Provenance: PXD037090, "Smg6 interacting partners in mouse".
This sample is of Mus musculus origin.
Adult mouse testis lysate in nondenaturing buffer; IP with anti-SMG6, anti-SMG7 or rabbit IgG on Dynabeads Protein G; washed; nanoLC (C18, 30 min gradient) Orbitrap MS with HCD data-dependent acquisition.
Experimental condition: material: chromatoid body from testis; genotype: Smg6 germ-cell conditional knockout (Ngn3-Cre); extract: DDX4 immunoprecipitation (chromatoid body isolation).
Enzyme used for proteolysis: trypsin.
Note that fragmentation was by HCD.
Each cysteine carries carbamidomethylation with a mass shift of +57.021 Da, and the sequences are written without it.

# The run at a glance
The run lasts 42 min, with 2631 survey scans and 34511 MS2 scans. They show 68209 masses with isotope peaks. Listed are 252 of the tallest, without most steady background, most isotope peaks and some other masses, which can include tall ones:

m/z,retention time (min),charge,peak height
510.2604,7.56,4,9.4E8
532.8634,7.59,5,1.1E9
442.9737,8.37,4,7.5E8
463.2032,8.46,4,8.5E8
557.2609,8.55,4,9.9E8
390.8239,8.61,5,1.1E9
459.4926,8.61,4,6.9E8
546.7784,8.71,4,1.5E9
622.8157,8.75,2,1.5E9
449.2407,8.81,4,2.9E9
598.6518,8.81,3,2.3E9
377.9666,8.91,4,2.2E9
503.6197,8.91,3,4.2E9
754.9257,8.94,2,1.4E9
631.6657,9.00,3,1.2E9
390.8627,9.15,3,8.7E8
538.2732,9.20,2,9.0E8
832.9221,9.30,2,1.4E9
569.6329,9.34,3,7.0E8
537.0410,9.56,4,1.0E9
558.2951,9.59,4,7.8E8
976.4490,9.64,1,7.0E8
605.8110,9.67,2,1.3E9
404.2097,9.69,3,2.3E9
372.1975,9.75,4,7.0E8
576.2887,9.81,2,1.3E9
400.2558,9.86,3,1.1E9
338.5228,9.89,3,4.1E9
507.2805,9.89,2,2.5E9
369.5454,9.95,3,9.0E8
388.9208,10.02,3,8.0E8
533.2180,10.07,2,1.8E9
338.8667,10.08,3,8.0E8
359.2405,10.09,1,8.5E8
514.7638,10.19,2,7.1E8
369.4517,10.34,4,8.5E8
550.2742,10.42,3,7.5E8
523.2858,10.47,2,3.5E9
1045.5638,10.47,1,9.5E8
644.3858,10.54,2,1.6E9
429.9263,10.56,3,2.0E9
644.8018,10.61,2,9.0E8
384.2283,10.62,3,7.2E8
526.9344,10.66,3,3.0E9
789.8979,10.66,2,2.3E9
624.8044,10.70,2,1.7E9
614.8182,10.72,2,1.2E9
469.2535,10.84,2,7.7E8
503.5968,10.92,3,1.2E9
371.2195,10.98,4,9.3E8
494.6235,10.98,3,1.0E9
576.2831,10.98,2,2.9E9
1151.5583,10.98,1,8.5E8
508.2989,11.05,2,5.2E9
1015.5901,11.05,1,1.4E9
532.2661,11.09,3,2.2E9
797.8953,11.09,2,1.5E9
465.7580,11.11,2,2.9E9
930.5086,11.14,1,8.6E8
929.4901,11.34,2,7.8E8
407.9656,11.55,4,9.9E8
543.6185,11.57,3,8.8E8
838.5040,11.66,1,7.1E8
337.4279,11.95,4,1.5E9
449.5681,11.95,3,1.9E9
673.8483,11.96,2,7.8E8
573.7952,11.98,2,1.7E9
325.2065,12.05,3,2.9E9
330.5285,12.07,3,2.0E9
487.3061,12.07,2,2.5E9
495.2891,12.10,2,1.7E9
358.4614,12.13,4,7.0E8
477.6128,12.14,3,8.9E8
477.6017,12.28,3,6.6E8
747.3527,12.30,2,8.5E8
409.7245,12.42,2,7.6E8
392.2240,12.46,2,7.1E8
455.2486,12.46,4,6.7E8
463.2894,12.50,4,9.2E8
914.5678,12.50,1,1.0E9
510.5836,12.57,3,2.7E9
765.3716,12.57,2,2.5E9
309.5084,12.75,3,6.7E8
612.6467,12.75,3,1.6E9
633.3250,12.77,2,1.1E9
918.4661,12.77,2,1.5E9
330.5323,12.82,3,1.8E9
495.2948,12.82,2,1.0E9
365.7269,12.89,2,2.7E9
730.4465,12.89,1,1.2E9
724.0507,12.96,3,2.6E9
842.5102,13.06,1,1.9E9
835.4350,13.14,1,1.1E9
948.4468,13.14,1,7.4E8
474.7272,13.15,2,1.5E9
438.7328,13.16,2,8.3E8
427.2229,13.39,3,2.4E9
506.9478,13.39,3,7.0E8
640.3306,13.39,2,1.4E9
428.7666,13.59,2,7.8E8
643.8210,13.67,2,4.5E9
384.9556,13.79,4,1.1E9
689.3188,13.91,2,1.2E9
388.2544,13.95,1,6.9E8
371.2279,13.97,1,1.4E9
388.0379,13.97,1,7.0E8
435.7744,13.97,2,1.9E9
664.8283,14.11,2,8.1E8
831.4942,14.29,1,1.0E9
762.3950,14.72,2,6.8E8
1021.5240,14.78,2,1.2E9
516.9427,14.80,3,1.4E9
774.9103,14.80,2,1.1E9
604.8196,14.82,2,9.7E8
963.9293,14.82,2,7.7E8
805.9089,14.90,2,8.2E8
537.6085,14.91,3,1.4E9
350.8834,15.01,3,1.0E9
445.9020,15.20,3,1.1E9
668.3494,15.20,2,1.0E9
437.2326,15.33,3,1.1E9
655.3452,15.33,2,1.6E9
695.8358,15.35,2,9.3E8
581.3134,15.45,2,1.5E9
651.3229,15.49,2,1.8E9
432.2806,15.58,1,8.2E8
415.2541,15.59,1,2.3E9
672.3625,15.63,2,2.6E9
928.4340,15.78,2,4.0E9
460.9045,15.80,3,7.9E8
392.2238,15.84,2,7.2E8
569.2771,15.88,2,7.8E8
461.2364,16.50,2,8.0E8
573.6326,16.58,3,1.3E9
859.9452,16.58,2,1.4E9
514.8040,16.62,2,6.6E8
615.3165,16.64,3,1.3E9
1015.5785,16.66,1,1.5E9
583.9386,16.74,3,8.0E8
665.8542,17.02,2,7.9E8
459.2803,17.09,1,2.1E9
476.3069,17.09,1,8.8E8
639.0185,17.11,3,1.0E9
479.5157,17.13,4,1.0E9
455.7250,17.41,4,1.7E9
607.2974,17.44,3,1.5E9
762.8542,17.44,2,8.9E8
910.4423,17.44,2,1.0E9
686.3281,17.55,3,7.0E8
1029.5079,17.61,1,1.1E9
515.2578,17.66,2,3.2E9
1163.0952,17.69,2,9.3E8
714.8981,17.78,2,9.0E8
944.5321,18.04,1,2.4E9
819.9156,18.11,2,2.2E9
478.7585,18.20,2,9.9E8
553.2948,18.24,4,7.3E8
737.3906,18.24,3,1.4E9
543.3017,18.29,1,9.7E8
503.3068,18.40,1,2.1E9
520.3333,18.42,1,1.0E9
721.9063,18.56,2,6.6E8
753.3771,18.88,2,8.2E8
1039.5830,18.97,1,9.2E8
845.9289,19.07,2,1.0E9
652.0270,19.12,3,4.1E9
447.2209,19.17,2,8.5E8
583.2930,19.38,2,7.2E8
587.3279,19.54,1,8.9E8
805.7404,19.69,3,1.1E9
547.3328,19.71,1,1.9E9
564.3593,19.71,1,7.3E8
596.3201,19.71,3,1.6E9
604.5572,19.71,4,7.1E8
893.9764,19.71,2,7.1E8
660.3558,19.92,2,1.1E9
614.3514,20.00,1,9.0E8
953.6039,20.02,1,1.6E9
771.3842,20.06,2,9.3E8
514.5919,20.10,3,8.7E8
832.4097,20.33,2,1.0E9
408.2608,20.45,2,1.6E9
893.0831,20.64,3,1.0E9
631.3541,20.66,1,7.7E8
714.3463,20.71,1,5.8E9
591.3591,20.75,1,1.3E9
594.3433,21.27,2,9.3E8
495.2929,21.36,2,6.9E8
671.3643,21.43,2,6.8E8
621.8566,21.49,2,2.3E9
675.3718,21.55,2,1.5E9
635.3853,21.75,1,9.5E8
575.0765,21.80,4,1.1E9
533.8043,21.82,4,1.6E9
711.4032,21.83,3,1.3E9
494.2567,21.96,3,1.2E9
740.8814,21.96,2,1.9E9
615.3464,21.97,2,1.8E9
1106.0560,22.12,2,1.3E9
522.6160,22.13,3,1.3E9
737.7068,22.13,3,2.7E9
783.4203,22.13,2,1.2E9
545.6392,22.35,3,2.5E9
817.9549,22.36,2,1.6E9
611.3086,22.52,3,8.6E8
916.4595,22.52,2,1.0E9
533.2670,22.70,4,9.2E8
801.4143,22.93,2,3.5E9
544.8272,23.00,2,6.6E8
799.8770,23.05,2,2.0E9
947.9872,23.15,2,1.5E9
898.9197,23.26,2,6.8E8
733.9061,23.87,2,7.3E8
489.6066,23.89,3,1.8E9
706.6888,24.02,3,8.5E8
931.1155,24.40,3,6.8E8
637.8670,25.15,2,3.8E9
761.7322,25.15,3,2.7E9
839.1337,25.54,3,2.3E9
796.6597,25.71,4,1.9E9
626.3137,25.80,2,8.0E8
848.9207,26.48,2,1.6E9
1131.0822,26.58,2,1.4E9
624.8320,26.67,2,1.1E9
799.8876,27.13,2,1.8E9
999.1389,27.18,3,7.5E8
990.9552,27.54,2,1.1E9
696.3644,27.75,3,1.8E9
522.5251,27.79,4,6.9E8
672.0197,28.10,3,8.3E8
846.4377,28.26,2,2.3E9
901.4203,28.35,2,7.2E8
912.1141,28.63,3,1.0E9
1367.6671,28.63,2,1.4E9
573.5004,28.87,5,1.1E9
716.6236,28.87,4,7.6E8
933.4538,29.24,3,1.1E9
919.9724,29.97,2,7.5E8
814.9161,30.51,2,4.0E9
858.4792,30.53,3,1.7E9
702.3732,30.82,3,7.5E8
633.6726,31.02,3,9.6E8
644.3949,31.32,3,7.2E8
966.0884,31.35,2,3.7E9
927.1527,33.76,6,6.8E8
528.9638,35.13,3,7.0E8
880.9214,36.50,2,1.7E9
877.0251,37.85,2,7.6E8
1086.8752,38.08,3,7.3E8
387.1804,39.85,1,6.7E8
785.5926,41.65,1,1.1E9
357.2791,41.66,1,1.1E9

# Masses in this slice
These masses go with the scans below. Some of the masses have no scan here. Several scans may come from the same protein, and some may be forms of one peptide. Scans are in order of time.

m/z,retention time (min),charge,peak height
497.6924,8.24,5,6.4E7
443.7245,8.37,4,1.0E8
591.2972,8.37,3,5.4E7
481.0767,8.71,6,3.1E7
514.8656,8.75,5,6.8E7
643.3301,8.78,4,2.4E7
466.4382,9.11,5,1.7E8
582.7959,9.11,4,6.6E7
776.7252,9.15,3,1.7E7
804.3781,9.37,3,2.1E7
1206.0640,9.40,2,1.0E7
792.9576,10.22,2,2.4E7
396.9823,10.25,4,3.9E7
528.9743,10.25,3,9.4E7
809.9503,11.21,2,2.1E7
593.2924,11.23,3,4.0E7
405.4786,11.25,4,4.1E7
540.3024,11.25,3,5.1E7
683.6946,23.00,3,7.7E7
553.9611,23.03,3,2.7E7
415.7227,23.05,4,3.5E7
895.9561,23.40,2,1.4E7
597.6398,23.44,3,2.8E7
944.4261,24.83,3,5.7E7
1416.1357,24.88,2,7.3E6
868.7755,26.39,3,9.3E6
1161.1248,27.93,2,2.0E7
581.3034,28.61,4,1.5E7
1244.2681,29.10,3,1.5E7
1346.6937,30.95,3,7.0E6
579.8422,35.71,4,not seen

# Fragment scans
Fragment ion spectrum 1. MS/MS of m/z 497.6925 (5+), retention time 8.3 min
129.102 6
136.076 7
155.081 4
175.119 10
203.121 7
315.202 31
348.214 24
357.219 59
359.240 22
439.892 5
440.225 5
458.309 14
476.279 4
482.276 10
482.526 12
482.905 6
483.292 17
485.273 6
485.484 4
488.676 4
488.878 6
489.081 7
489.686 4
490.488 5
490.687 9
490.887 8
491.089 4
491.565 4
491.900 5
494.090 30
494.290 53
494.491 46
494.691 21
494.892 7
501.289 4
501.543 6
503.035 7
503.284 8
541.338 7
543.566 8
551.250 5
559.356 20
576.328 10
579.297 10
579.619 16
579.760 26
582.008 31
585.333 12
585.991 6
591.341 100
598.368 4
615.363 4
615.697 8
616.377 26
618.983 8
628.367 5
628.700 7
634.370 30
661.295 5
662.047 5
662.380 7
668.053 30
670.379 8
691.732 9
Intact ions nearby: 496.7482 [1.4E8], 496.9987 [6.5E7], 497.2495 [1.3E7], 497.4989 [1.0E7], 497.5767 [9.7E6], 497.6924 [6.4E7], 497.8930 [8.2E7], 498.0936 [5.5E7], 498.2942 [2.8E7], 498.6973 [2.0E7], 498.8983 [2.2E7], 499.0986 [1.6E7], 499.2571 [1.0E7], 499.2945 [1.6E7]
Assignment: unknown

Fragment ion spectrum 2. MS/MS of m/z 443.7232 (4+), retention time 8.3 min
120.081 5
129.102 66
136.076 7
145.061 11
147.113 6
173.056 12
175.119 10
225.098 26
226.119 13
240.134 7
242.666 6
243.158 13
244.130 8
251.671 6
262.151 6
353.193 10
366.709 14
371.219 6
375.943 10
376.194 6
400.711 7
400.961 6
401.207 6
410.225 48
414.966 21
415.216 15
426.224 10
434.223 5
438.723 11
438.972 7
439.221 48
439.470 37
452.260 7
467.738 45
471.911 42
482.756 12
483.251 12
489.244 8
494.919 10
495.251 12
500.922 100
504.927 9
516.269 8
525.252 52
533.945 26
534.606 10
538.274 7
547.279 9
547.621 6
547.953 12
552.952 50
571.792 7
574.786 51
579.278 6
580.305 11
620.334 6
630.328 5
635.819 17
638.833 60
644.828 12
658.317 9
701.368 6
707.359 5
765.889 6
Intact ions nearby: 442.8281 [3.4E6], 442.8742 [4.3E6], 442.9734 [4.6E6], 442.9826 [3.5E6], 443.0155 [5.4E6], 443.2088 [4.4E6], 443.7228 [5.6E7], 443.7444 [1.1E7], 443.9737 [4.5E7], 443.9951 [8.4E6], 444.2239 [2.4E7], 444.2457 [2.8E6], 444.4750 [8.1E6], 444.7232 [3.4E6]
Assignment: N(deam)GVSHKVDDSSGSIGRR
Certainty: 95%
Protein: Glycine--tRNA ligase (Gars1, Q9CZD3)
Fragment assignments:
500.922: y14+++
638.833: y12++
525.252: y10++
574.786: y11++
552.952: y16+++
439.221: prec-H2O++++
410.225: y8++
467.738: y9++
471.911: y13+++
439.470: prec-NH3++++
225.098: SH internal
533.945: y15+++
414.966: y16++++
415.216: y16++++ isotope
366.709: y7++
173.056: b2
145.061: a2
375.943: y14++++
353.193: SHK internal
426.224: y12+++
175.119: y1
244.130: a3
400.711: y15++++
452.260: VSHK internal
400.961: y15++++ isotope
376.194: y14++++ isotope
371.219: y3-NH3
707.359: y13++

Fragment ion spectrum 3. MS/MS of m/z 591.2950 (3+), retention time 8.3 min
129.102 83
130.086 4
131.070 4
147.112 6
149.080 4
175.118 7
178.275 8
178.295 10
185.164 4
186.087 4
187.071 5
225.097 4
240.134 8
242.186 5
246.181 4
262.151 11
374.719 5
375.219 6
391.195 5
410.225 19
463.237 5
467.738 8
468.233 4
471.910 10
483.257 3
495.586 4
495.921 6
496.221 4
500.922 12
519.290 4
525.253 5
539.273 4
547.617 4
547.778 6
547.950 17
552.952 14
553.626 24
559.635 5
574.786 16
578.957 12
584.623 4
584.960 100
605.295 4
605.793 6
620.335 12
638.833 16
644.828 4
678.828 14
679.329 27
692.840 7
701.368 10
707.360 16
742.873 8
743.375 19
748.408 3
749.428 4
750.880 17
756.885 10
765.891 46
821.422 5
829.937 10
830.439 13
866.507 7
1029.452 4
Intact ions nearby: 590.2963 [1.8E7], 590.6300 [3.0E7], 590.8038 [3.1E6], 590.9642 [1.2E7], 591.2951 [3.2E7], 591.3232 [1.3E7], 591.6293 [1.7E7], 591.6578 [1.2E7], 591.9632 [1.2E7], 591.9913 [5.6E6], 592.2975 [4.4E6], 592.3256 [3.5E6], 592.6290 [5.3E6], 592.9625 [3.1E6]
Same neutral mass as scan 2, in a different charge state and at about the same time. The peaks in common include scan 2's y8++, y9++, y10++, y11++, y12++, y13++, y14+++ and y16+++.
Assignment: N(deam)GVSHKVDDSSGSIGRR
Certainty: 90%
Protein: Glycine--tRNA ligase (Gars1, Q9CZD3)
Fragment assignments:
410.225: y8++
750.880: y14++
638.833: y12++
574.786: y11++
707.360: y13++
552.952: y16+++
500.922: y14+++
467.738: y9++
175.118: y1
525.253: y10++
496.221: b5

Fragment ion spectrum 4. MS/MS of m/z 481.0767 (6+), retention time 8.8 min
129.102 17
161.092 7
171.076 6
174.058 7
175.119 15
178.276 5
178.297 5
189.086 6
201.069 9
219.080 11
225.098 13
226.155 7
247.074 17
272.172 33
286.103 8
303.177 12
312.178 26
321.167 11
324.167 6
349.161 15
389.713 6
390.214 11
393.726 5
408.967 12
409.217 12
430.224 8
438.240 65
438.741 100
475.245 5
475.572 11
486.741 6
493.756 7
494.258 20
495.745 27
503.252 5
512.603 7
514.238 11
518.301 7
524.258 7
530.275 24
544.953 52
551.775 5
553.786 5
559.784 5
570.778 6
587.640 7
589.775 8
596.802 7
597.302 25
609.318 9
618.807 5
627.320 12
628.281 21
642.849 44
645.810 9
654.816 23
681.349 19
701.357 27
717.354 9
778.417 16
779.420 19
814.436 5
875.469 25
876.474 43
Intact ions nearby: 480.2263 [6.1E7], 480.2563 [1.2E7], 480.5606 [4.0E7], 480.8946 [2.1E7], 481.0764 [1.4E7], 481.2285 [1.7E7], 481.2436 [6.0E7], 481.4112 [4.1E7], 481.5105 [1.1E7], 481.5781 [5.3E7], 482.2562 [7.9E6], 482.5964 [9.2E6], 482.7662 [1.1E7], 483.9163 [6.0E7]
Assignment: MPGGPKPGGGPGMGAPGGHPKPPHRGGGEPR
Certainty: 90%
Protein: Splicing factor, proline- and glutamine-rich (Sfpq, Q8VIJ6)
Fragment assignments:
544.953: y16+++
642.849: y12++
272.172: y2
495.745: b12++
530.275: y10++
175.119: y1
349.161: PGGH internal
589.775: b14++
512.603: y15+++
587.640: y18+++
324.167: b7-H2O++
486.741: b12-H2O++

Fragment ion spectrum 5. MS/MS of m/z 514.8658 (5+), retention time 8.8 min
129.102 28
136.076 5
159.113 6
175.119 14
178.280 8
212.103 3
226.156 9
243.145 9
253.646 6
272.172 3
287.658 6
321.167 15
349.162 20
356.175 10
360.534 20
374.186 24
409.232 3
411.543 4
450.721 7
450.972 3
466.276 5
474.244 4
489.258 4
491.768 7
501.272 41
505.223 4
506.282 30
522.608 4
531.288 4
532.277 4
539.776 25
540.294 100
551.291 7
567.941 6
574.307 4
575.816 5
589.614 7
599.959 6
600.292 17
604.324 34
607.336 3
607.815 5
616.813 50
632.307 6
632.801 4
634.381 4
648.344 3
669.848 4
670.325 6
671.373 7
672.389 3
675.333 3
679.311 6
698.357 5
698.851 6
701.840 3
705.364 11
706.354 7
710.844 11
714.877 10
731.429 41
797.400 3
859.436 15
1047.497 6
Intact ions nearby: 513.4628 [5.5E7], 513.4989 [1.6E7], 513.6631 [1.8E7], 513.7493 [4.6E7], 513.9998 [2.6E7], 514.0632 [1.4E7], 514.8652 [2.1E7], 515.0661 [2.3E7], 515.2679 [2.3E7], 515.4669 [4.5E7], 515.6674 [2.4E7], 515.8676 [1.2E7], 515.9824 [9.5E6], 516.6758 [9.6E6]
Assignment: GGKMPGGPKPGGGPGMGAPGGHPKPPHR
Certainty: 99%
Protein: Splicing factor, proline- and glutamine-rich (Sfpq, Q8VIJ6)
Fragment assignments:
540.294: y10++
616.813: b15++
731.429: y6
604.324: y12++
506.282: y4
539.776: b13++
374.186: b4
349.162: PGGH internal
360.534: y10+++
175.119: y1
710.844: b17++
356.175: b4-H2O
226.156: PK internal
243.145: b3
491.768: y9++
253.646: y4++
607.815: b15-H2O++
575.816: y11++
698.357: y14++
574.307: PGGHPK internal
669.848: y13++
474.244: b11-NH3++
489.258: y4-NH3
411.543: b15+++
634.381: y5
701.840: b17-H2O++
212.103: PGG internal
409.232: y3

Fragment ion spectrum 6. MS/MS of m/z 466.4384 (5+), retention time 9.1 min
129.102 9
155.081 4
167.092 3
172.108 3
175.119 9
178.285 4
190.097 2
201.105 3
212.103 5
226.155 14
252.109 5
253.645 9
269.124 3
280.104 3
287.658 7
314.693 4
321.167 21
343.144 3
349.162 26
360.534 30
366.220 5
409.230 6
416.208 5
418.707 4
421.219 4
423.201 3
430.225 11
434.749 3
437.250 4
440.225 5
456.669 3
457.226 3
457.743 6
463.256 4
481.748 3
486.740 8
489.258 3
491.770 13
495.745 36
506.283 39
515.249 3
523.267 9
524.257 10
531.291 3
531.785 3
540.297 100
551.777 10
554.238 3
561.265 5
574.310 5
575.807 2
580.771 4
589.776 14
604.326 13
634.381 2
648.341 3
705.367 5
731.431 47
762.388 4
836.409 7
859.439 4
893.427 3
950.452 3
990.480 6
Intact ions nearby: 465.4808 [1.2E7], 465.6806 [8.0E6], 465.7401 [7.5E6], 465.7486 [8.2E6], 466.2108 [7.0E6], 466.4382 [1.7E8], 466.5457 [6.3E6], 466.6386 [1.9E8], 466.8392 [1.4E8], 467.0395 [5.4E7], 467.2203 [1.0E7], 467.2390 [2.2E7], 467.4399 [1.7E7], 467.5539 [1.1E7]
Against scan 5, the neutral mass is about 242.14 Da lighter. The peaks in common include scan 5's y4, y4++, y5, y6, y9++, y10++, y10+++ and y12++. Shifted by that mass, divided by the ion's charge: that scan's b13++ to 418.707 (b10++ here), b15++ to 495.745 (b12++ here), b17++ to 589.776 (b14++ here).
Assignment: MPGGPKPGGGPGMGAPGGHPKPPHR
Certainty: 99%
Protein: Splicing factor, proline- and glutamine-rich (Sfpq, Q8VIJ6)
Fragment assignments:
540.297: y10++
731.431: y6
506.283: y4
495.745: b12++
360.534: y10+++
349.162: PGGH internal
226.155: PK internal
589.776: b14++
604.326: y12++
491.770: y9++
175.119: y1
253.645: y4++
486.740: b12-H2O++
836.409: b10
990.480: b12
409.230: y3
574.310: PGGHPK internal
366.220: y6++
212.103: PGG internal
561.265: b13++
252.109: GGH internal
580.771: b14-H2O++
437.250: PGGPK internal
418.707: b10++
155.081: PG internal
463.256: y8++
343.144: b4
531.785: y10-NH3++
489.258: y4-NH3
201.105: a2
269.124: PGGG internal
434.749: y7++
423.201: PGGGPG internal
634.381: y5

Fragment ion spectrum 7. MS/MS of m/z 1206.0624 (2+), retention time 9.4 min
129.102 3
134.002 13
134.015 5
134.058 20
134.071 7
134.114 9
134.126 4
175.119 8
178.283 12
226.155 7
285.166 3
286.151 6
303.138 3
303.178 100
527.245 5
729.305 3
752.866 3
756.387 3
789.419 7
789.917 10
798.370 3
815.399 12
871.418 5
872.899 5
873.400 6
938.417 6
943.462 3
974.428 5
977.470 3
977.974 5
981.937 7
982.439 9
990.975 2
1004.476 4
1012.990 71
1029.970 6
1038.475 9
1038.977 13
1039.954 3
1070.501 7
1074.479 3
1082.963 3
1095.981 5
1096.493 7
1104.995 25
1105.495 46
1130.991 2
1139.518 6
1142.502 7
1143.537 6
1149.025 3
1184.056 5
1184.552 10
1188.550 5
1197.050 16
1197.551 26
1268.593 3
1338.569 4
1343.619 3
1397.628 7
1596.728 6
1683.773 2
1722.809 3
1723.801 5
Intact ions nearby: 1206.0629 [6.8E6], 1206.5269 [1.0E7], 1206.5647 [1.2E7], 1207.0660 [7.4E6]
Assignment: AAEDAGPAQTRAEEAQPAAGTDQR
Certainty: 90%
Protein: RRM domain-containing protein (Hnrnpll, Q3UXJ3)
Fragment assignments:
303.178: y2
1012.990: y20++
1197.551: prec-NH3++
1197.050: prec-H2O++
815.399: y8
175.119: y1
1397.628: b14
1070.501: y21++
1596.728: b16
1143.537: y11
286.151: y2-NH3
977.974: y19++ isotope
1004.476: y20-NH3++
1343.619: y13
798.370: y8-NH3
1268.593: b13
977.470: y19++
943.462: y9
285.166: y2-H2O

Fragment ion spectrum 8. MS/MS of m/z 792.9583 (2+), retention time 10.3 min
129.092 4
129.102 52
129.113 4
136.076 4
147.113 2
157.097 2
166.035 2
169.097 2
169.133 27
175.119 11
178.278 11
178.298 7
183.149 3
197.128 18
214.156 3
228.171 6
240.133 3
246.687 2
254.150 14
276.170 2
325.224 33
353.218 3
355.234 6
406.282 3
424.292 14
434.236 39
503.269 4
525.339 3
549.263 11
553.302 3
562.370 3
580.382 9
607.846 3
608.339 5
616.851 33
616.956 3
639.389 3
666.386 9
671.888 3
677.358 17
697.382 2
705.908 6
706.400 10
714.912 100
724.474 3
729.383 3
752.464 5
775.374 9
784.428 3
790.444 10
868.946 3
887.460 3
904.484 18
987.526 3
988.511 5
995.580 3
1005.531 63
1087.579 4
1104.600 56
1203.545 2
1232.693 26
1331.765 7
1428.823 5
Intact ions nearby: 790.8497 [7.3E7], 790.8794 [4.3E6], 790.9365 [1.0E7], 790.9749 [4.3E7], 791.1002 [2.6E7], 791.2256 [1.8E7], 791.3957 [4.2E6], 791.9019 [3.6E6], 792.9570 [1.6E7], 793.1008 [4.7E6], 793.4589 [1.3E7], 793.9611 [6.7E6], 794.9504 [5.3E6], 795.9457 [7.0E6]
Assignment: GVPVKVTNIKDGTTR
Certainty: 99%
Protein: Argininosuccinate synthase (Ass1, P16460)
Fragment assignments:
714.912: y13++
1005.531: y9
1104.600: y10
129.102: a2
434.236: y4
325.224: a4
616.851: y11++
169.133: VP-CO internal
1232.693: y11
197.128: VP internal
904.484: y8
677.358: y6
254.150: b3
424.292: VPVK internal
175.119: y1
549.263: y5
790.444: y7
706.400: y13-NH3++
580.382: b6
666.386: y12++
1331.765: y12
705.908: b14++
228.171: VK internal
1428.823: y13
608.339: y11-NH3++
988.511: y9-NH3
503.269: y9++
1087.579: y10-NH3
129.113: imm R
525.339: PVKVT internal
353.218: b4
987.526: y9-H2O
562.370: b6-H2O
607.846: y11-H2O++
887.460: y8-NH3
697.382: b14-NH3++
276.170: y2
157.097: b2

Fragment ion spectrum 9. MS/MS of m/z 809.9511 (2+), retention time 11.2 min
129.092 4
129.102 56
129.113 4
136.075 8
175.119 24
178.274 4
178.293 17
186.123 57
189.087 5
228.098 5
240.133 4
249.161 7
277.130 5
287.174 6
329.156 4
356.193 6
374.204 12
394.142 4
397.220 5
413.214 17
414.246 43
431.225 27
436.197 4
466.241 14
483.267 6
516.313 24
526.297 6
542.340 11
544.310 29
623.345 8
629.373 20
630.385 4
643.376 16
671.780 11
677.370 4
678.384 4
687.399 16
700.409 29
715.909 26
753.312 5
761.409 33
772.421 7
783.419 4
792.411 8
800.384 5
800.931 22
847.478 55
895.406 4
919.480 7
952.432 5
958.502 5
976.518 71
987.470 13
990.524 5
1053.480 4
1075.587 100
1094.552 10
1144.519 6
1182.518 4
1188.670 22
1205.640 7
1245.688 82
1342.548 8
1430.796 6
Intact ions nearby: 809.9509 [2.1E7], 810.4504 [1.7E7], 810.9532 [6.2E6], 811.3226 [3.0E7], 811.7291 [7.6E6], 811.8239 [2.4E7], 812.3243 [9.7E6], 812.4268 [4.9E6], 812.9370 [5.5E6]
Assignment: STGKGIVEFASKPAAR
Certainty: 99%
Protein: Splicing factor, proline- and glutamine-rich (Sfpq, Q8VIJ6)
Fragment assignments:
1075.587: y10
1245.688: y12
976.518: y9
186.123: GK internal
847.478: y8
414.246: y4
700.409: y7
544.310: b6
431.225: b5
715.909: y14++
516.313: a6
175.119: y1
1188.670: y11
629.373: y6
413.214: b5-H2O
687.399: y13++
643.376: b7
374.204: b4
542.340: y5
623.345: y12++
772.421: b8
1205.640: b12
919.480: b9
356.193: b4-H2O
287.174: TGK internal
526.297: b6-H2O
1430.796: y14
990.524: b10
228.098: b3-H2O
189.087: b2
958.502: y9-H2O
397.220: y4-NH3
129.113: imm R
240.133: PAA internal
678.384: y13-H2O++

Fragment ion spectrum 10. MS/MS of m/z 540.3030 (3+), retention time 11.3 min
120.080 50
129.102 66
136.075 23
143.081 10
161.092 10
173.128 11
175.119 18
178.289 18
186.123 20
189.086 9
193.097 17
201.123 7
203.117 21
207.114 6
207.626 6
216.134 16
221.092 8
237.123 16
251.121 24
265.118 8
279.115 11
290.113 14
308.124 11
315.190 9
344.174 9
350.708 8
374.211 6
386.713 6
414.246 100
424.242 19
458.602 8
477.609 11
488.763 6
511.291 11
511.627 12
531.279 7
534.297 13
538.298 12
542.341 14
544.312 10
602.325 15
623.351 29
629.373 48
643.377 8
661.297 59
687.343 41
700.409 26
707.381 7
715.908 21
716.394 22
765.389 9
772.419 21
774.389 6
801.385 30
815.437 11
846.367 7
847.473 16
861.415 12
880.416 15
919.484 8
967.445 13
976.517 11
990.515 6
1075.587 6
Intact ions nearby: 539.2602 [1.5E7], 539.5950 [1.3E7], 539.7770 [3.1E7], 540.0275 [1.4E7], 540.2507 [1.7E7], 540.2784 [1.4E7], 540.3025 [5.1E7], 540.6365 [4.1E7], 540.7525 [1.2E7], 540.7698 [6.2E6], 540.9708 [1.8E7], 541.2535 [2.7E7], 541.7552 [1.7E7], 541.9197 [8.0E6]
Same neutral mass as scan 9, in a different charge state and at about the same time. Shared peaks include that scan's y5, y6, y7, y8, y9, y10, y12++ and y14++.
Assignment: STGKGIVEFASKPAAR
Certainty: 99%
Protein: Splicing factor, proline- and glutamine-rich (Sfpq, Q8VIJ6)
Fragment assignments:
414.246: y4
120.080: imm F
629.373: y6
623.351: y12++
700.409: y7
715.908: y14++
772.419: b8
186.123: GK internal
424.242: y8++
175.119: y1
216.134: SK internal
847.473: y8
542.341: y5
534.297: prec-H2O+++
511.627: y15+++ isotope
538.298: y10++
976.517: y9
477.609: y14+++
511.291: y15+++
544.312: b6
161.092: a2
143.081: AA internal
315.190: y6++
189.086: b2
919.484: b9
643.377: b7
350.708: y7++
458.602: y13+++
207.114: b5-H2O++
990.515: b10
207.626: y4++
1075.587: y10
386.713: b8++
488.763: y9++

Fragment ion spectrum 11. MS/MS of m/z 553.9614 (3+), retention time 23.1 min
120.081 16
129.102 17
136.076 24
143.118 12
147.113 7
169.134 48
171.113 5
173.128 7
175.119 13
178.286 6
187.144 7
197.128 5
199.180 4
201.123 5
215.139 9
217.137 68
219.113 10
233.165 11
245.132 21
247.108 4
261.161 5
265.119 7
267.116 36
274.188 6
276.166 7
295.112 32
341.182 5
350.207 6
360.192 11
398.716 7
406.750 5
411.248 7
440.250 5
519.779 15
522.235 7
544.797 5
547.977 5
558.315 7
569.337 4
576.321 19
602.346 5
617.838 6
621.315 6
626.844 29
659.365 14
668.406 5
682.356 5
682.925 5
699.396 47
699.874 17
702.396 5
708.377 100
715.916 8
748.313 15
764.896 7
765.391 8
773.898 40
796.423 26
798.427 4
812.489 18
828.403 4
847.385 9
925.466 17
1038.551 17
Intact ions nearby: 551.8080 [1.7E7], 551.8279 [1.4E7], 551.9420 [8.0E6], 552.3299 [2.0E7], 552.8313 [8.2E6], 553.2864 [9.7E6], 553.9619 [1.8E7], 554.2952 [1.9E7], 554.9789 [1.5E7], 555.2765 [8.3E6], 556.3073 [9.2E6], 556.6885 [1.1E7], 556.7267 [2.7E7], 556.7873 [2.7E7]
Assignment: IMYTILEHTFHVR
Certainty: 99%
Protein: Glycine--tRNA ligase (Gars1, Q9CZD3)
Fragment assignments:
708.377: y11++
217.137: a2
773.898: y12++
267.116: MY-CO internal
295.112: MY internal
626.844: y10++
796.423: y6
136.076: imm Y
245.132: b2
576.321: y9++
1038.551: y8
925.466: y7
120.081: imm F
519.779: y8++
659.365: y5
175.119: y1
215.139: TI internal
765.391: y12-NH3++
265.119: YT internal
558.315: y4
764.896: y12-H2O++
411.248: y3
398.716: y6++
187.144: TI-CO internal
617.838: y10-H2O++
274.188: y2
197.128: TI-H2O internal
247.108: YT-H2O internal

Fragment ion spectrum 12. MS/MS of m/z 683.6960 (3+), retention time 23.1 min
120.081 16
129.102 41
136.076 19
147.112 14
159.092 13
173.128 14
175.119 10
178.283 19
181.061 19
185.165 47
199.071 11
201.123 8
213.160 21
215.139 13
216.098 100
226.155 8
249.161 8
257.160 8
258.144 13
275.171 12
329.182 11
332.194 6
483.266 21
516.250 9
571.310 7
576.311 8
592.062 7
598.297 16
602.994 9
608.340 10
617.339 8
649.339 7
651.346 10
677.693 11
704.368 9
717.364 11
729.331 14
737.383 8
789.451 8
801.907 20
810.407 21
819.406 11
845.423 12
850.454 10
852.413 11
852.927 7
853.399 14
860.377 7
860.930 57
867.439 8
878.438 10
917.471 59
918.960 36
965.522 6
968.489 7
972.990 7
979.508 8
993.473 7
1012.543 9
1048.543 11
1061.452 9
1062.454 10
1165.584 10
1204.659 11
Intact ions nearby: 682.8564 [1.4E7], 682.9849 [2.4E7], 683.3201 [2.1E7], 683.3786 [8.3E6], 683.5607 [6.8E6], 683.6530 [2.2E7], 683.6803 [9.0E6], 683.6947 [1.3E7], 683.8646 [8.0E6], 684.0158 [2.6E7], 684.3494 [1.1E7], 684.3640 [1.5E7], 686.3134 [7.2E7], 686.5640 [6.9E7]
Assignment: IVFSPEEAKAVSSQMIGQK
Certainty: 99%
Protein: Succinate--CoA ligase [ADP-forming] subunit beta, mitochondrial (Sucla2, Q9Z2I9)
Fragment assignments:
185.165: a2
129.102: y1-H2O
918.960: y17++
213.160: b2
801.907: y15++
120.081: imm F
147.112: y1
258.144: y2-NH3
275.171: y2
845.423: y16++
677.693: prec-H2O+++
1048.543: y10
329.182: EAK internal
878.438: y8
704.368: y6
737.383: b14++
257.160: y2-H2O
576.311: y5
968.489: y18++
332.194: y3
Probable co-eluting peptide: TPMSVLQQTGGSMMDGPGPR, 3+, precursor 682.99. Ions: y1 175.119, y5 483.266, b5 516.250, y6 598.297, y7 729.331, y8 860.377, y11 1061.452

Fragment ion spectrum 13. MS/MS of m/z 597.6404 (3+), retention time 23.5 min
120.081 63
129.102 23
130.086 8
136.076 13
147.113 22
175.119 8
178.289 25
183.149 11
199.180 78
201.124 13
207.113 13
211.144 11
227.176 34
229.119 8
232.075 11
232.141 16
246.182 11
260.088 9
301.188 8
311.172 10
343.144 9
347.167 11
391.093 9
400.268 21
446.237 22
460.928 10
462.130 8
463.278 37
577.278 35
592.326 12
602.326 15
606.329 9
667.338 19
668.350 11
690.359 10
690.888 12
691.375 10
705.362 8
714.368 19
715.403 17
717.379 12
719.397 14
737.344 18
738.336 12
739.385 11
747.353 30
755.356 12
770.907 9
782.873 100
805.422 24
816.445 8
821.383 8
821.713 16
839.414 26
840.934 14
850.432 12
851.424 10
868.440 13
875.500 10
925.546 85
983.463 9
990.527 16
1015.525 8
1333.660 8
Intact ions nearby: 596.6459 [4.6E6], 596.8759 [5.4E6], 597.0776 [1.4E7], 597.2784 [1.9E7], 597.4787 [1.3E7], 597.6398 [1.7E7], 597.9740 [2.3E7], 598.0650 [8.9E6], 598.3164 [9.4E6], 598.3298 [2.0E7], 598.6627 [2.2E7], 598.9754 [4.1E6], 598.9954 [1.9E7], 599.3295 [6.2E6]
Assignment: ILACDDLDEAAKMVVK
Certainty: 99%
Protein: Succinate--CoA ligase [ADP-forming] subunit beta, mitochondrial (Sucla2, Q9Z2I9)
Fragment assignments:
782.873: y14++
199.180: a2
227.176: b2
747.353: y13++
839.414: y15++
129.102: y1-H2O
147.113: y1
667.338: y12++
990.527: y9
246.182: y2
875.500: y8
391.093: CDD internal
130.086: y1-NH3
1333.660: y12
462.130: ACDD internal

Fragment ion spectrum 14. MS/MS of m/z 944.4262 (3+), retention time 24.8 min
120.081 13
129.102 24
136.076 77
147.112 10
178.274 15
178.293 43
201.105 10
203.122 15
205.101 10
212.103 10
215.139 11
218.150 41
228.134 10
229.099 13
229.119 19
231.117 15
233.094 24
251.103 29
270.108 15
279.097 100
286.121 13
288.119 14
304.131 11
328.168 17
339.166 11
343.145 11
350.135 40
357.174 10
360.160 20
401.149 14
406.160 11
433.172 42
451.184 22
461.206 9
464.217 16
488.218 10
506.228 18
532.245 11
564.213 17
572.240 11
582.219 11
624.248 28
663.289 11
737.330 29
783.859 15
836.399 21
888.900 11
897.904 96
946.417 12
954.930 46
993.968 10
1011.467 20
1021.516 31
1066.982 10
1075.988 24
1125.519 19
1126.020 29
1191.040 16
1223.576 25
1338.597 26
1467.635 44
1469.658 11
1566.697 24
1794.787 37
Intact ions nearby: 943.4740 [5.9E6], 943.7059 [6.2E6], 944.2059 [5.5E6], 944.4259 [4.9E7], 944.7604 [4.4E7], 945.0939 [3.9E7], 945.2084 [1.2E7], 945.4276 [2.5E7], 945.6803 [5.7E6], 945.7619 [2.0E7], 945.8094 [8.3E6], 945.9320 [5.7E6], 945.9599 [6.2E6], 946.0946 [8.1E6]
Assignment: YDATMVEINPMVEDSDGKVLCMDAK
Certainty: 99%
Protein: Succinate--CoA ligase [ADP-forming] subunit beta, mitochondrial (Sucla2, Q9Z2I9)
Fragment assignments:
279.097: b2
897.904: y16++
136.076: imm Y
954.930: y17++
1467.635: y13
433.172: b4-H2O
218.150: y2
350.135: b3
1794.787: y16
1021.516: y9
251.103: a2
737.330: y6
1126.020: y20++ isotope
624.248: y5
1338.597: y12
1223.576: y11
1075.988: y19++
1566.697: y14
129.102: y1-H2O
233.094: TM internal
451.184: b4
836.399: y7
1011.467: y18++
360.160: y6-H2O++
1125.519: y20++
229.119: VE internal
564.213: b5-H2O
328.168: PMV internal
464.217: y4
1191.040: y21++
203.122: MV-CO internal
231.117: MV internal
270.108: DAT-H2O internal
783.859: y14++
288.119: DAT internal
286.121: ATM-H2O internal
229.099: PM internal
946.417: y17-NH3++
339.166: EIN-H2O internal
572.240: PMVED internal
343.145: NPM internal
304.131: ATM internal
582.219: b5
663.289: b6-H2O
888.900: y16-H2O++
357.174: EIN internal
147.112: y1
212.103: NP internal
1066.982: y19-H2O++
201.105: PM-CO internal
205.101: TM-CO internal
228.134: IN internal
461.206: TMVE internal

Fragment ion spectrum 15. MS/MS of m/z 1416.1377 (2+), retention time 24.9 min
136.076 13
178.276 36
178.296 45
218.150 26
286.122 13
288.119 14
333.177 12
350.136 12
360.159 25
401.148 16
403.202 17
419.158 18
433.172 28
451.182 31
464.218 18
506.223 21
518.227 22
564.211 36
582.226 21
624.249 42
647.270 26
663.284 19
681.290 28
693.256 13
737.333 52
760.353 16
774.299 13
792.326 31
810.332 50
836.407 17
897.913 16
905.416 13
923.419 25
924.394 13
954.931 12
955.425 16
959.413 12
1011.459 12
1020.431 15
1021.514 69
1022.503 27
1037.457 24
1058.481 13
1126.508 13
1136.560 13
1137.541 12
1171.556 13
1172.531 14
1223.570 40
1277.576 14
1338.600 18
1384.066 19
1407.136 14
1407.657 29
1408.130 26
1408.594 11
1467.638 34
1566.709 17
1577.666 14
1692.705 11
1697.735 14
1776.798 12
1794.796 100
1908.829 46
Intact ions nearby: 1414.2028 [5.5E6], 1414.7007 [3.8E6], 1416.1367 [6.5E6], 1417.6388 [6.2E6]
Same neutral mass as scan 14, in a different charge state and at about the same time. Shared peaks include that scan's y11, y12, y13, y14, y16, y16++, y17++ and y18++.
Assignment: YDATMVEINPMVEDSDGKVLCMDAK
Certainty: 99%
Protein: Succinate--CoA ligase [ADP-forming] subunit beta, mitochondrial (Sucla2, Q9Z2I9)
Fragment assignments:
1794.796: y16
1021.514: y9
737.333: y6
810.332: b7
1908.829: y17
624.249: y5
1223.570: y11
564.211: b5-H2O
1467.638: y13
792.326: b7-H2O
451.182: b4
681.290: b6
433.172: b4-H2O
218.150: y2
923.419: b8
360.159: MVE internal
1037.457: b9
582.226: b5
663.284: b6-H2O
419.158: DATM internal
464.218: y4
1338.600: y12
836.407: y7
403.202: ATMV internal
1566.709: y14
955.425: y17++ isotope
897.913: y16++
1020.431: b9-NH3
288.119: DAT internal
1697.735: y15
1407.136: prec-H2O++
1136.560: y10
136.076: imm Y
905.416: b8-H2O
350.136: b3
1011.459: y18++
954.931: y17++
1776.798: y16-H2O
333.177: y3

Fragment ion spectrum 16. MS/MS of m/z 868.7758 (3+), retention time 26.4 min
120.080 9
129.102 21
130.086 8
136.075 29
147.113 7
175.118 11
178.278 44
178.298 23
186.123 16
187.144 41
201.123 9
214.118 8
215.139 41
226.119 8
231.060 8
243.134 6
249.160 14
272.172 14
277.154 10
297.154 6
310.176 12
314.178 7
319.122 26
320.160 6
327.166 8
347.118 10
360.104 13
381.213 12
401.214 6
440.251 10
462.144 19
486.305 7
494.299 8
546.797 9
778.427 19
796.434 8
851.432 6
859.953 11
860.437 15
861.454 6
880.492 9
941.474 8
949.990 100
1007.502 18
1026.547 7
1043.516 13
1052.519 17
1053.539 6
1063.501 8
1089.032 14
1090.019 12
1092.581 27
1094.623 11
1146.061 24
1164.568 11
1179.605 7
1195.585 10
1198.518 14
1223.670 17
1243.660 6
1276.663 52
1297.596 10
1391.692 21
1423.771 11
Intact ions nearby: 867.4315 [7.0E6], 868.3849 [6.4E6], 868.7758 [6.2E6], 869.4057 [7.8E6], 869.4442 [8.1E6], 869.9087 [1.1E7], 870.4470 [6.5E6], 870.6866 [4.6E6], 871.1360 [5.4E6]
Assignment: TLVNYDPMDEIQIAEINSQVRR
Certainty: 90%
Protein: Kinesin-like protein KIF9 (Kif9, Q9WV04)
Fragment assignments:
949.990: y16++
187.144: a2
215.139: b2
136.075: imm Y
1146.061: y19++
778.427: y13++
1007.502: y17++
1089.032: y18++
175.118: y1
1195.585: y20++
941.474: y16-NH3++
Probable co-eluting peptide: GKQSLETICLLLAYK, 2+, precursor 868.99. Ions: y1 147.113, b2 186.123, y2 310.176, y3 381.213, b4 401.214, y4 494.299, y7 880.492, y9 1094.623, y10 1223.670, b11 1243.660

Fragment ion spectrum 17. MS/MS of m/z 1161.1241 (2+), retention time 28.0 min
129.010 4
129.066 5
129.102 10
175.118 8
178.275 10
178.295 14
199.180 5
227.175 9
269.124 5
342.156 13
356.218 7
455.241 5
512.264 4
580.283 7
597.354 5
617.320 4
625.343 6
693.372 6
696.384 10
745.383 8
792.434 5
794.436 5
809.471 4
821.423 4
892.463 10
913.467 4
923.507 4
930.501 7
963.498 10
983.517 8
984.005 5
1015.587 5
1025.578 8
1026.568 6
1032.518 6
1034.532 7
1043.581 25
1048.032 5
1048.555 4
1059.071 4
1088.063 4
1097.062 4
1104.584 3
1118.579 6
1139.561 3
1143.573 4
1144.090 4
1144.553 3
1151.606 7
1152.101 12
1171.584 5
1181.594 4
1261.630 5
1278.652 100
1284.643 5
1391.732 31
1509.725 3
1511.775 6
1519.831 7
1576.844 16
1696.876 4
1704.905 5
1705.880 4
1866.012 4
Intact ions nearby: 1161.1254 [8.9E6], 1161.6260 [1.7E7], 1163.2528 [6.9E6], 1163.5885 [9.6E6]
Assignment: LLEFNQGKLPFAAAQIGNSFR
Certainty: 99%
Protein: Glycine--tRNA ligase (Gars1, Q9CZD3)
Fragment assignments:
1278.652: y12
1391.732: y13
1043.581: b9
1576.844: y15
1152.101: prec-H2O++
696.384: y13++
963.498: y9
892.463: y8
227.175: b2
983.517: y18++
175.118: y1
1025.578: b9-H2O
745.383: b6
1519.831: y14
356.218: b3
930.501: b8
580.283: y5
1034.532: y10
1026.568: b9-NH3
693.372: y6
1704.905: y16
1015.587: a9
1261.630: y12-NH3
199.180: a2
1048.032: y19++
1181.594: y11
913.467: b8-NH3
617.320: b5
821.423: y7
1104.584: y20++

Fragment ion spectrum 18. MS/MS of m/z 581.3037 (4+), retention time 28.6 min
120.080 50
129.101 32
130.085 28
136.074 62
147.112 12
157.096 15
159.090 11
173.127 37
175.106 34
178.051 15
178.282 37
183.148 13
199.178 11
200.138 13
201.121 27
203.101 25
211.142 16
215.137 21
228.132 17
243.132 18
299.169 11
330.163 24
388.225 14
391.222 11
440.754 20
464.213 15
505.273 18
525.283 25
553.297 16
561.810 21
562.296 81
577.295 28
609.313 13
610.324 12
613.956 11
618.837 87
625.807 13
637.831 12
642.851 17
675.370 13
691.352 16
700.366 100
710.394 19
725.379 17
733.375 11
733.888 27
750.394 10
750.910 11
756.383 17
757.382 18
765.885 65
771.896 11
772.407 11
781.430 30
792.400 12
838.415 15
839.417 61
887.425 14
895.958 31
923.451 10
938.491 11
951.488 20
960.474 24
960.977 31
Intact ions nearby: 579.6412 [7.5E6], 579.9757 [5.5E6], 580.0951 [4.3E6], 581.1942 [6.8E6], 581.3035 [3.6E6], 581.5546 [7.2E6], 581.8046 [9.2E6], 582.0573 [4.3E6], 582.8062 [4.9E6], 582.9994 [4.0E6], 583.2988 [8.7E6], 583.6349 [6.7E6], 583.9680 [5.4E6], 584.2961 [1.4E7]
Assignment: TTSLELFMYLNEVAGKHGVGR
Certainty: 99%
Protein: Argininosuccinate synthase (Ass1, P16460)
Fragment assignments:
700.366: y13++
618.837: y12++
562.296: y11++
765.885: y14++
136.074: imm Y
839.417: y15++
120.080: imm F
173.127: SL-CO internal
175.106: a2
129.101: GV-CO internal
895.958: y16++
960.977: y17++ isotope
781.430: y8
201.121: SL internal
525.283: y5
203.101: b2
960.474: y17++
330.163: SLE internal
215.137: LE-CO internal
951.488: y17-H2O++
440.754: y9++
710.394: y7
505.273: y10++
243.132: LE internal
757.382: y14-NH3++
228.132: LN internal
553.297: y11-H2O++
691.352: y13-H2O++
157.096: GV internal
388.225: y4
200.138: LN-CO internal
610.324: y12-NH3++
792.400: b7
391.222: y8++
923.451: b8

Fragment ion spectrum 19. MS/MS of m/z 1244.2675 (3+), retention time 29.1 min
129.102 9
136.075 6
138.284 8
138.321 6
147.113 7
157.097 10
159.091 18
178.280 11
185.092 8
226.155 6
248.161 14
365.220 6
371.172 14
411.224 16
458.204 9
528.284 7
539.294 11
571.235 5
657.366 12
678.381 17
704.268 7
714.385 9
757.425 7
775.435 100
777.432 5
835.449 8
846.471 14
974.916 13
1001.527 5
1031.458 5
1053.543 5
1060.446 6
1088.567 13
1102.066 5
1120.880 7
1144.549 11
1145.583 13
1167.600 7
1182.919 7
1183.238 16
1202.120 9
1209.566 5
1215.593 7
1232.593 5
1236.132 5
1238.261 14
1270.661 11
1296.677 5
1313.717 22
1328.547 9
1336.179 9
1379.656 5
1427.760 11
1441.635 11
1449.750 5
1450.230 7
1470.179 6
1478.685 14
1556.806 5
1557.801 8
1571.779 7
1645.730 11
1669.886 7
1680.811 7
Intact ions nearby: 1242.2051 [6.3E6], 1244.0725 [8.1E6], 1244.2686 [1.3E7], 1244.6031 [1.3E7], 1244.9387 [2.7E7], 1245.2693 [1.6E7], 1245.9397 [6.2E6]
Assignment: SPWSMDENLMHISYEAGILENPKNQAPPGLYTK
Certainty: 99%
Protein: Argininosuccinate synthase (Ass1, P16460)
Fragment assignments:
775.435: y7
1313.717: y12
159.091: imm W
678.381: y6
411.224: y3
846.471: y8
248.161: y2
1478.685: b26++
1238.261: prec-H2O+++
371.172: b3
1088.567: y10
974.916: b17++
1145.583: y21++
657.366: y12++
1441.635: b12
1270.661: y23++
539.294: PKNQA internal
1427.760: y13
157.097: a2
1202.120: y22++
1328.547: b11
714.385: y13++
1336.179: y24++
458.204: b4
129.102: y1-H2O
185.092: b2
1557.801: y14 isotope
835.449: y15++
1669.886: y15
704.268: b6
757.425: y7-H2O
147.113: y1
1120.880: y30+++
1680.811: y30++
1571.779: y28++
528.284: PPGLY internal
1470.179: b26-NH3++
136.075: imm Y
1060.446: b9
226.155: PK internal
365.220: PPGL internal
1296.677: y12-NH3
571.235: b5-H2O
1031.458: b18++
1449.750: y26++
1102.066: y20++
1556.806: y14

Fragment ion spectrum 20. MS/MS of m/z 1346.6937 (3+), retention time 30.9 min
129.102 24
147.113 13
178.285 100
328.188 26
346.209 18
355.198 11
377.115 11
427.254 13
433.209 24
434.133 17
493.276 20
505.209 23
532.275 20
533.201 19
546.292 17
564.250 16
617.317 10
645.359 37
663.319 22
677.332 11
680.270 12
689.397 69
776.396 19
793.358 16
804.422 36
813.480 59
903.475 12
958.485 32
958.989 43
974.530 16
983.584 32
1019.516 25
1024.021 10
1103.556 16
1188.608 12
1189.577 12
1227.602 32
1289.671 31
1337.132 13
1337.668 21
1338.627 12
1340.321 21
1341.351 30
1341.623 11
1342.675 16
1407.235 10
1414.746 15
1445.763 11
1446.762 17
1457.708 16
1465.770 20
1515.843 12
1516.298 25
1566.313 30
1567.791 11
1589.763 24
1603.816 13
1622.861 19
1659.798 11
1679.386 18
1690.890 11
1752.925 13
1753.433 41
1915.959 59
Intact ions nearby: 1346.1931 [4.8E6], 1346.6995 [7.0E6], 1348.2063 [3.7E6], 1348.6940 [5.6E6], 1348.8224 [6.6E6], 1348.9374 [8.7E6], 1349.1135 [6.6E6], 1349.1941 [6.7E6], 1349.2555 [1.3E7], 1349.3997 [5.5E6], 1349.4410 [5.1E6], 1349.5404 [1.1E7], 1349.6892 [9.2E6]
Assignment: CSEGVFLLTTTPRPVIVEPLEQLDDEDGLPEKLAQK with an M+1 precursor
Certainty: 20%
Runners-up: CSEGVFLLTTTPRPVIVEPLEQ(deam)LDDEDGLPEKLAQK (confidence 5%)
Protein: Splicing factor, proline- and glutamine-rich (Sfpq, Q8VIJ6), if the peptide is right
Fragment assignments (top candidate):
813.480: y7
1753.433: y31++ isotope
983.584: y9
1566.313: y28++
1019.516: y18++
129.102: y1-H2O
433.209: EGVF internal
505.209: a5
1622.861: y29++
533.201: b5
346.209: y3
1679.386: y30++
434.133: b4
1457.708: y13
1342.675: y12
793.358: b7
1414.746: y25++
1603.816: b29-H2O++
1752.925: y31++
147.113: y1
680.270: b6
377.115: b3
355.198: PEK internal

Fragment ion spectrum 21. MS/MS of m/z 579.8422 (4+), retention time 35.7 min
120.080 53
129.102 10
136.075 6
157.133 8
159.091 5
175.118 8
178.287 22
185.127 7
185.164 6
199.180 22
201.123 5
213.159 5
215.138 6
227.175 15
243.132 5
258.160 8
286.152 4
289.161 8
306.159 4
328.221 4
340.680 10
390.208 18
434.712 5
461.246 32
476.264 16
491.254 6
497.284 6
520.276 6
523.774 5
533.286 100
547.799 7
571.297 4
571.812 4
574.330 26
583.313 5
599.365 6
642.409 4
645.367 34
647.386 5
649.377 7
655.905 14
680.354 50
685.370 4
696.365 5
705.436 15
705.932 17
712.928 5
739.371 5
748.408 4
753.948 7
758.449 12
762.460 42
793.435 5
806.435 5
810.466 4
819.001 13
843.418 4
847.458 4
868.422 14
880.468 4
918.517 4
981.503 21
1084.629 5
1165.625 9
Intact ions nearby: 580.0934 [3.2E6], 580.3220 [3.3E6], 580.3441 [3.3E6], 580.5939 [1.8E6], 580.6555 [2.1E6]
Assignment: LITSDKKVQAILVNIFGGIMR
Certainty: 99%
Protein: Succinate--CoA ligase [ADP-forming] subunit beta, mitochondrial (Sucla2, Q9Z2I9)
Fragment assignments:
533.286: y5
120.080: imm F
680.354: y6
762.460: b14++
199.180: a2
705.932: b13++ isotope
476.264: y4
705.436: b13++
227.175: b2
655.905: b12++
819.001: b15++
340.680: y6++
157.133: AI-CO internal
175.118: y1
753.948: b14-NH3++
185.127: AI internal
185.164: LV-CO internal
599.365: b11++
215.138: IT internal
213.159: LV internal
793.435: y7
1084.629: b10
647.386: b12-NH3++
306.159: y2
328.221: b3
Probable co-eluting peptide: WVGGPEIELIAIATGGR, 3+, precursor 580.32. Ions: b2 286.152, y3 289.161, y4 390.208, y5 461.246, y6 574.330, y7 645.367, b7 739.371, y8 758.449, b8 868.422, b9 981.503, b11 1165.625

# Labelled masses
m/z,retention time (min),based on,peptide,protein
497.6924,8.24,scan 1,not assigned,-
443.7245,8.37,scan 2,N(deam)GVSHKVDDSSGSIGRR,Gars1
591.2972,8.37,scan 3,N(deam)GVSHKVDDSSGSIGRR,Gars1
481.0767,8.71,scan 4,MPGGPKPGGGPGMGAPGGHPKPPHRGGGEPR,Sfpq
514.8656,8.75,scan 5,GGKMPGGPKPGGGPGMGAPGGHPKPPHR,Sfpq
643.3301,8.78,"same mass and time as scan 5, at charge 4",GGKMPGGPKPGGGPGMGAPGGHPKPPHR,Sfpq
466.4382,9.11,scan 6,MPGGPKPGGGPGMGAPGGHPKPPHR,Sfpq
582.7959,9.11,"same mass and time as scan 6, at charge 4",MPGGPKPGGGPGMGAPGGHPKPPHR,Sfpq
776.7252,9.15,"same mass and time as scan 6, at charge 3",MPGGPKPGGGPGMGAPGGHPKPPHR,Sfpq
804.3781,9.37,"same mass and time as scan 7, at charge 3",AAEDAGPAQTRAEEAQPAAGTDQR,Hnrnpll
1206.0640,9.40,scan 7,AAEDAGPAQTRAEEAQPAAGTDQR,Hnrnpll
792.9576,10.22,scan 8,GVPVKVTNIKDGTTR,Ass1
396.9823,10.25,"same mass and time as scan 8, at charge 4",GVPVKVTNIKDGTTR,Ass1
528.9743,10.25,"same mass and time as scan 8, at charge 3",GVPVKVTNIKDGTTR,Ass1
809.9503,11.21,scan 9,STGKGIVEFASKPAAR,Sfpq
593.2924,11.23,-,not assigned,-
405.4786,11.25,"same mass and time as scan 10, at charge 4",STGKGIVEFASKPAAR,Sfpq
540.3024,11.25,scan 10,STGKGIVEFASKPAAR,Sfpq
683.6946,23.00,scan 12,IVFSPEEAKAVSSQMIGQK,Sucla2
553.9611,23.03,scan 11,IMYTILEHTFHVR,Gars1
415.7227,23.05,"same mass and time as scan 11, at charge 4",IMYTILEHTFHVR,Gars1
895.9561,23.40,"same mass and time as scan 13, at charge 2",ILACDDLDEAAKMVVK,Sucla2
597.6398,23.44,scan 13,ILACDDLDEAAKMVVK,Sucla2
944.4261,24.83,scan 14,YDATMVEINPMVEDSDGKVLCMDAK,Sucla2
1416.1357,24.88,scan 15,YDATMVEINPMVEDSDGKVLCMDAK,Sucla2
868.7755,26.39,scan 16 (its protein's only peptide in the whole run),TLVNYDPMDEIQIAEINSQVRR,Kif9 (rests on one peptide)
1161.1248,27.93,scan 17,LLEFNQGKLPFAAAQIGNSFR,Gars1
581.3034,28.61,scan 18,TTSLELFMYLNEVAGKHGVGR,Ass1
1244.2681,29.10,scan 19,SPWSMDENLMHISYEAGILENPKNQAPPGLYTK,Ass1
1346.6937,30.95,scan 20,CSEGVFLLTTTPRPVIVEPLEQLDDEDGLPEKLAQK with an M+1 precursor (only a guess),"Sfpq, if the peptide is right"
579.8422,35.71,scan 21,LITSDKKVQAILVNIFGGIMR,Sucla2

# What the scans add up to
- Scans 2, 3, 11 and 17: 3 peptides of Glycine--tRNA ligase (Gars1, Q9CZD3). These scans cover residues 301-321, 574-586 and 631-647 of its 729 residues.
- Scans 4, 5, 6, 9 and 10: 4 peptides of Splicing factor, proline- and glutamine-rich (Sfpq, Q8VIJ6). These scans cover residues 201-234 and 402-417 of its 699 residues. Scan 20 may belong here too.
- Scans 8, 18 and 19: 3 peptides of Argininosuccinate synthase (Ass1, P16460). These scans cover residues 177-209 and 230-265 of its 412 residues.
- Scans 12, 13, 14, 15 and 21: 4 peptides of Succinate--CoA ligase [ADP-forming] subunit beta, mitochondrial (Sucla2, Q9Z2I9). These scans cover residues 121-139, 250-274, 363-383 and 427-442 of its 463 residues.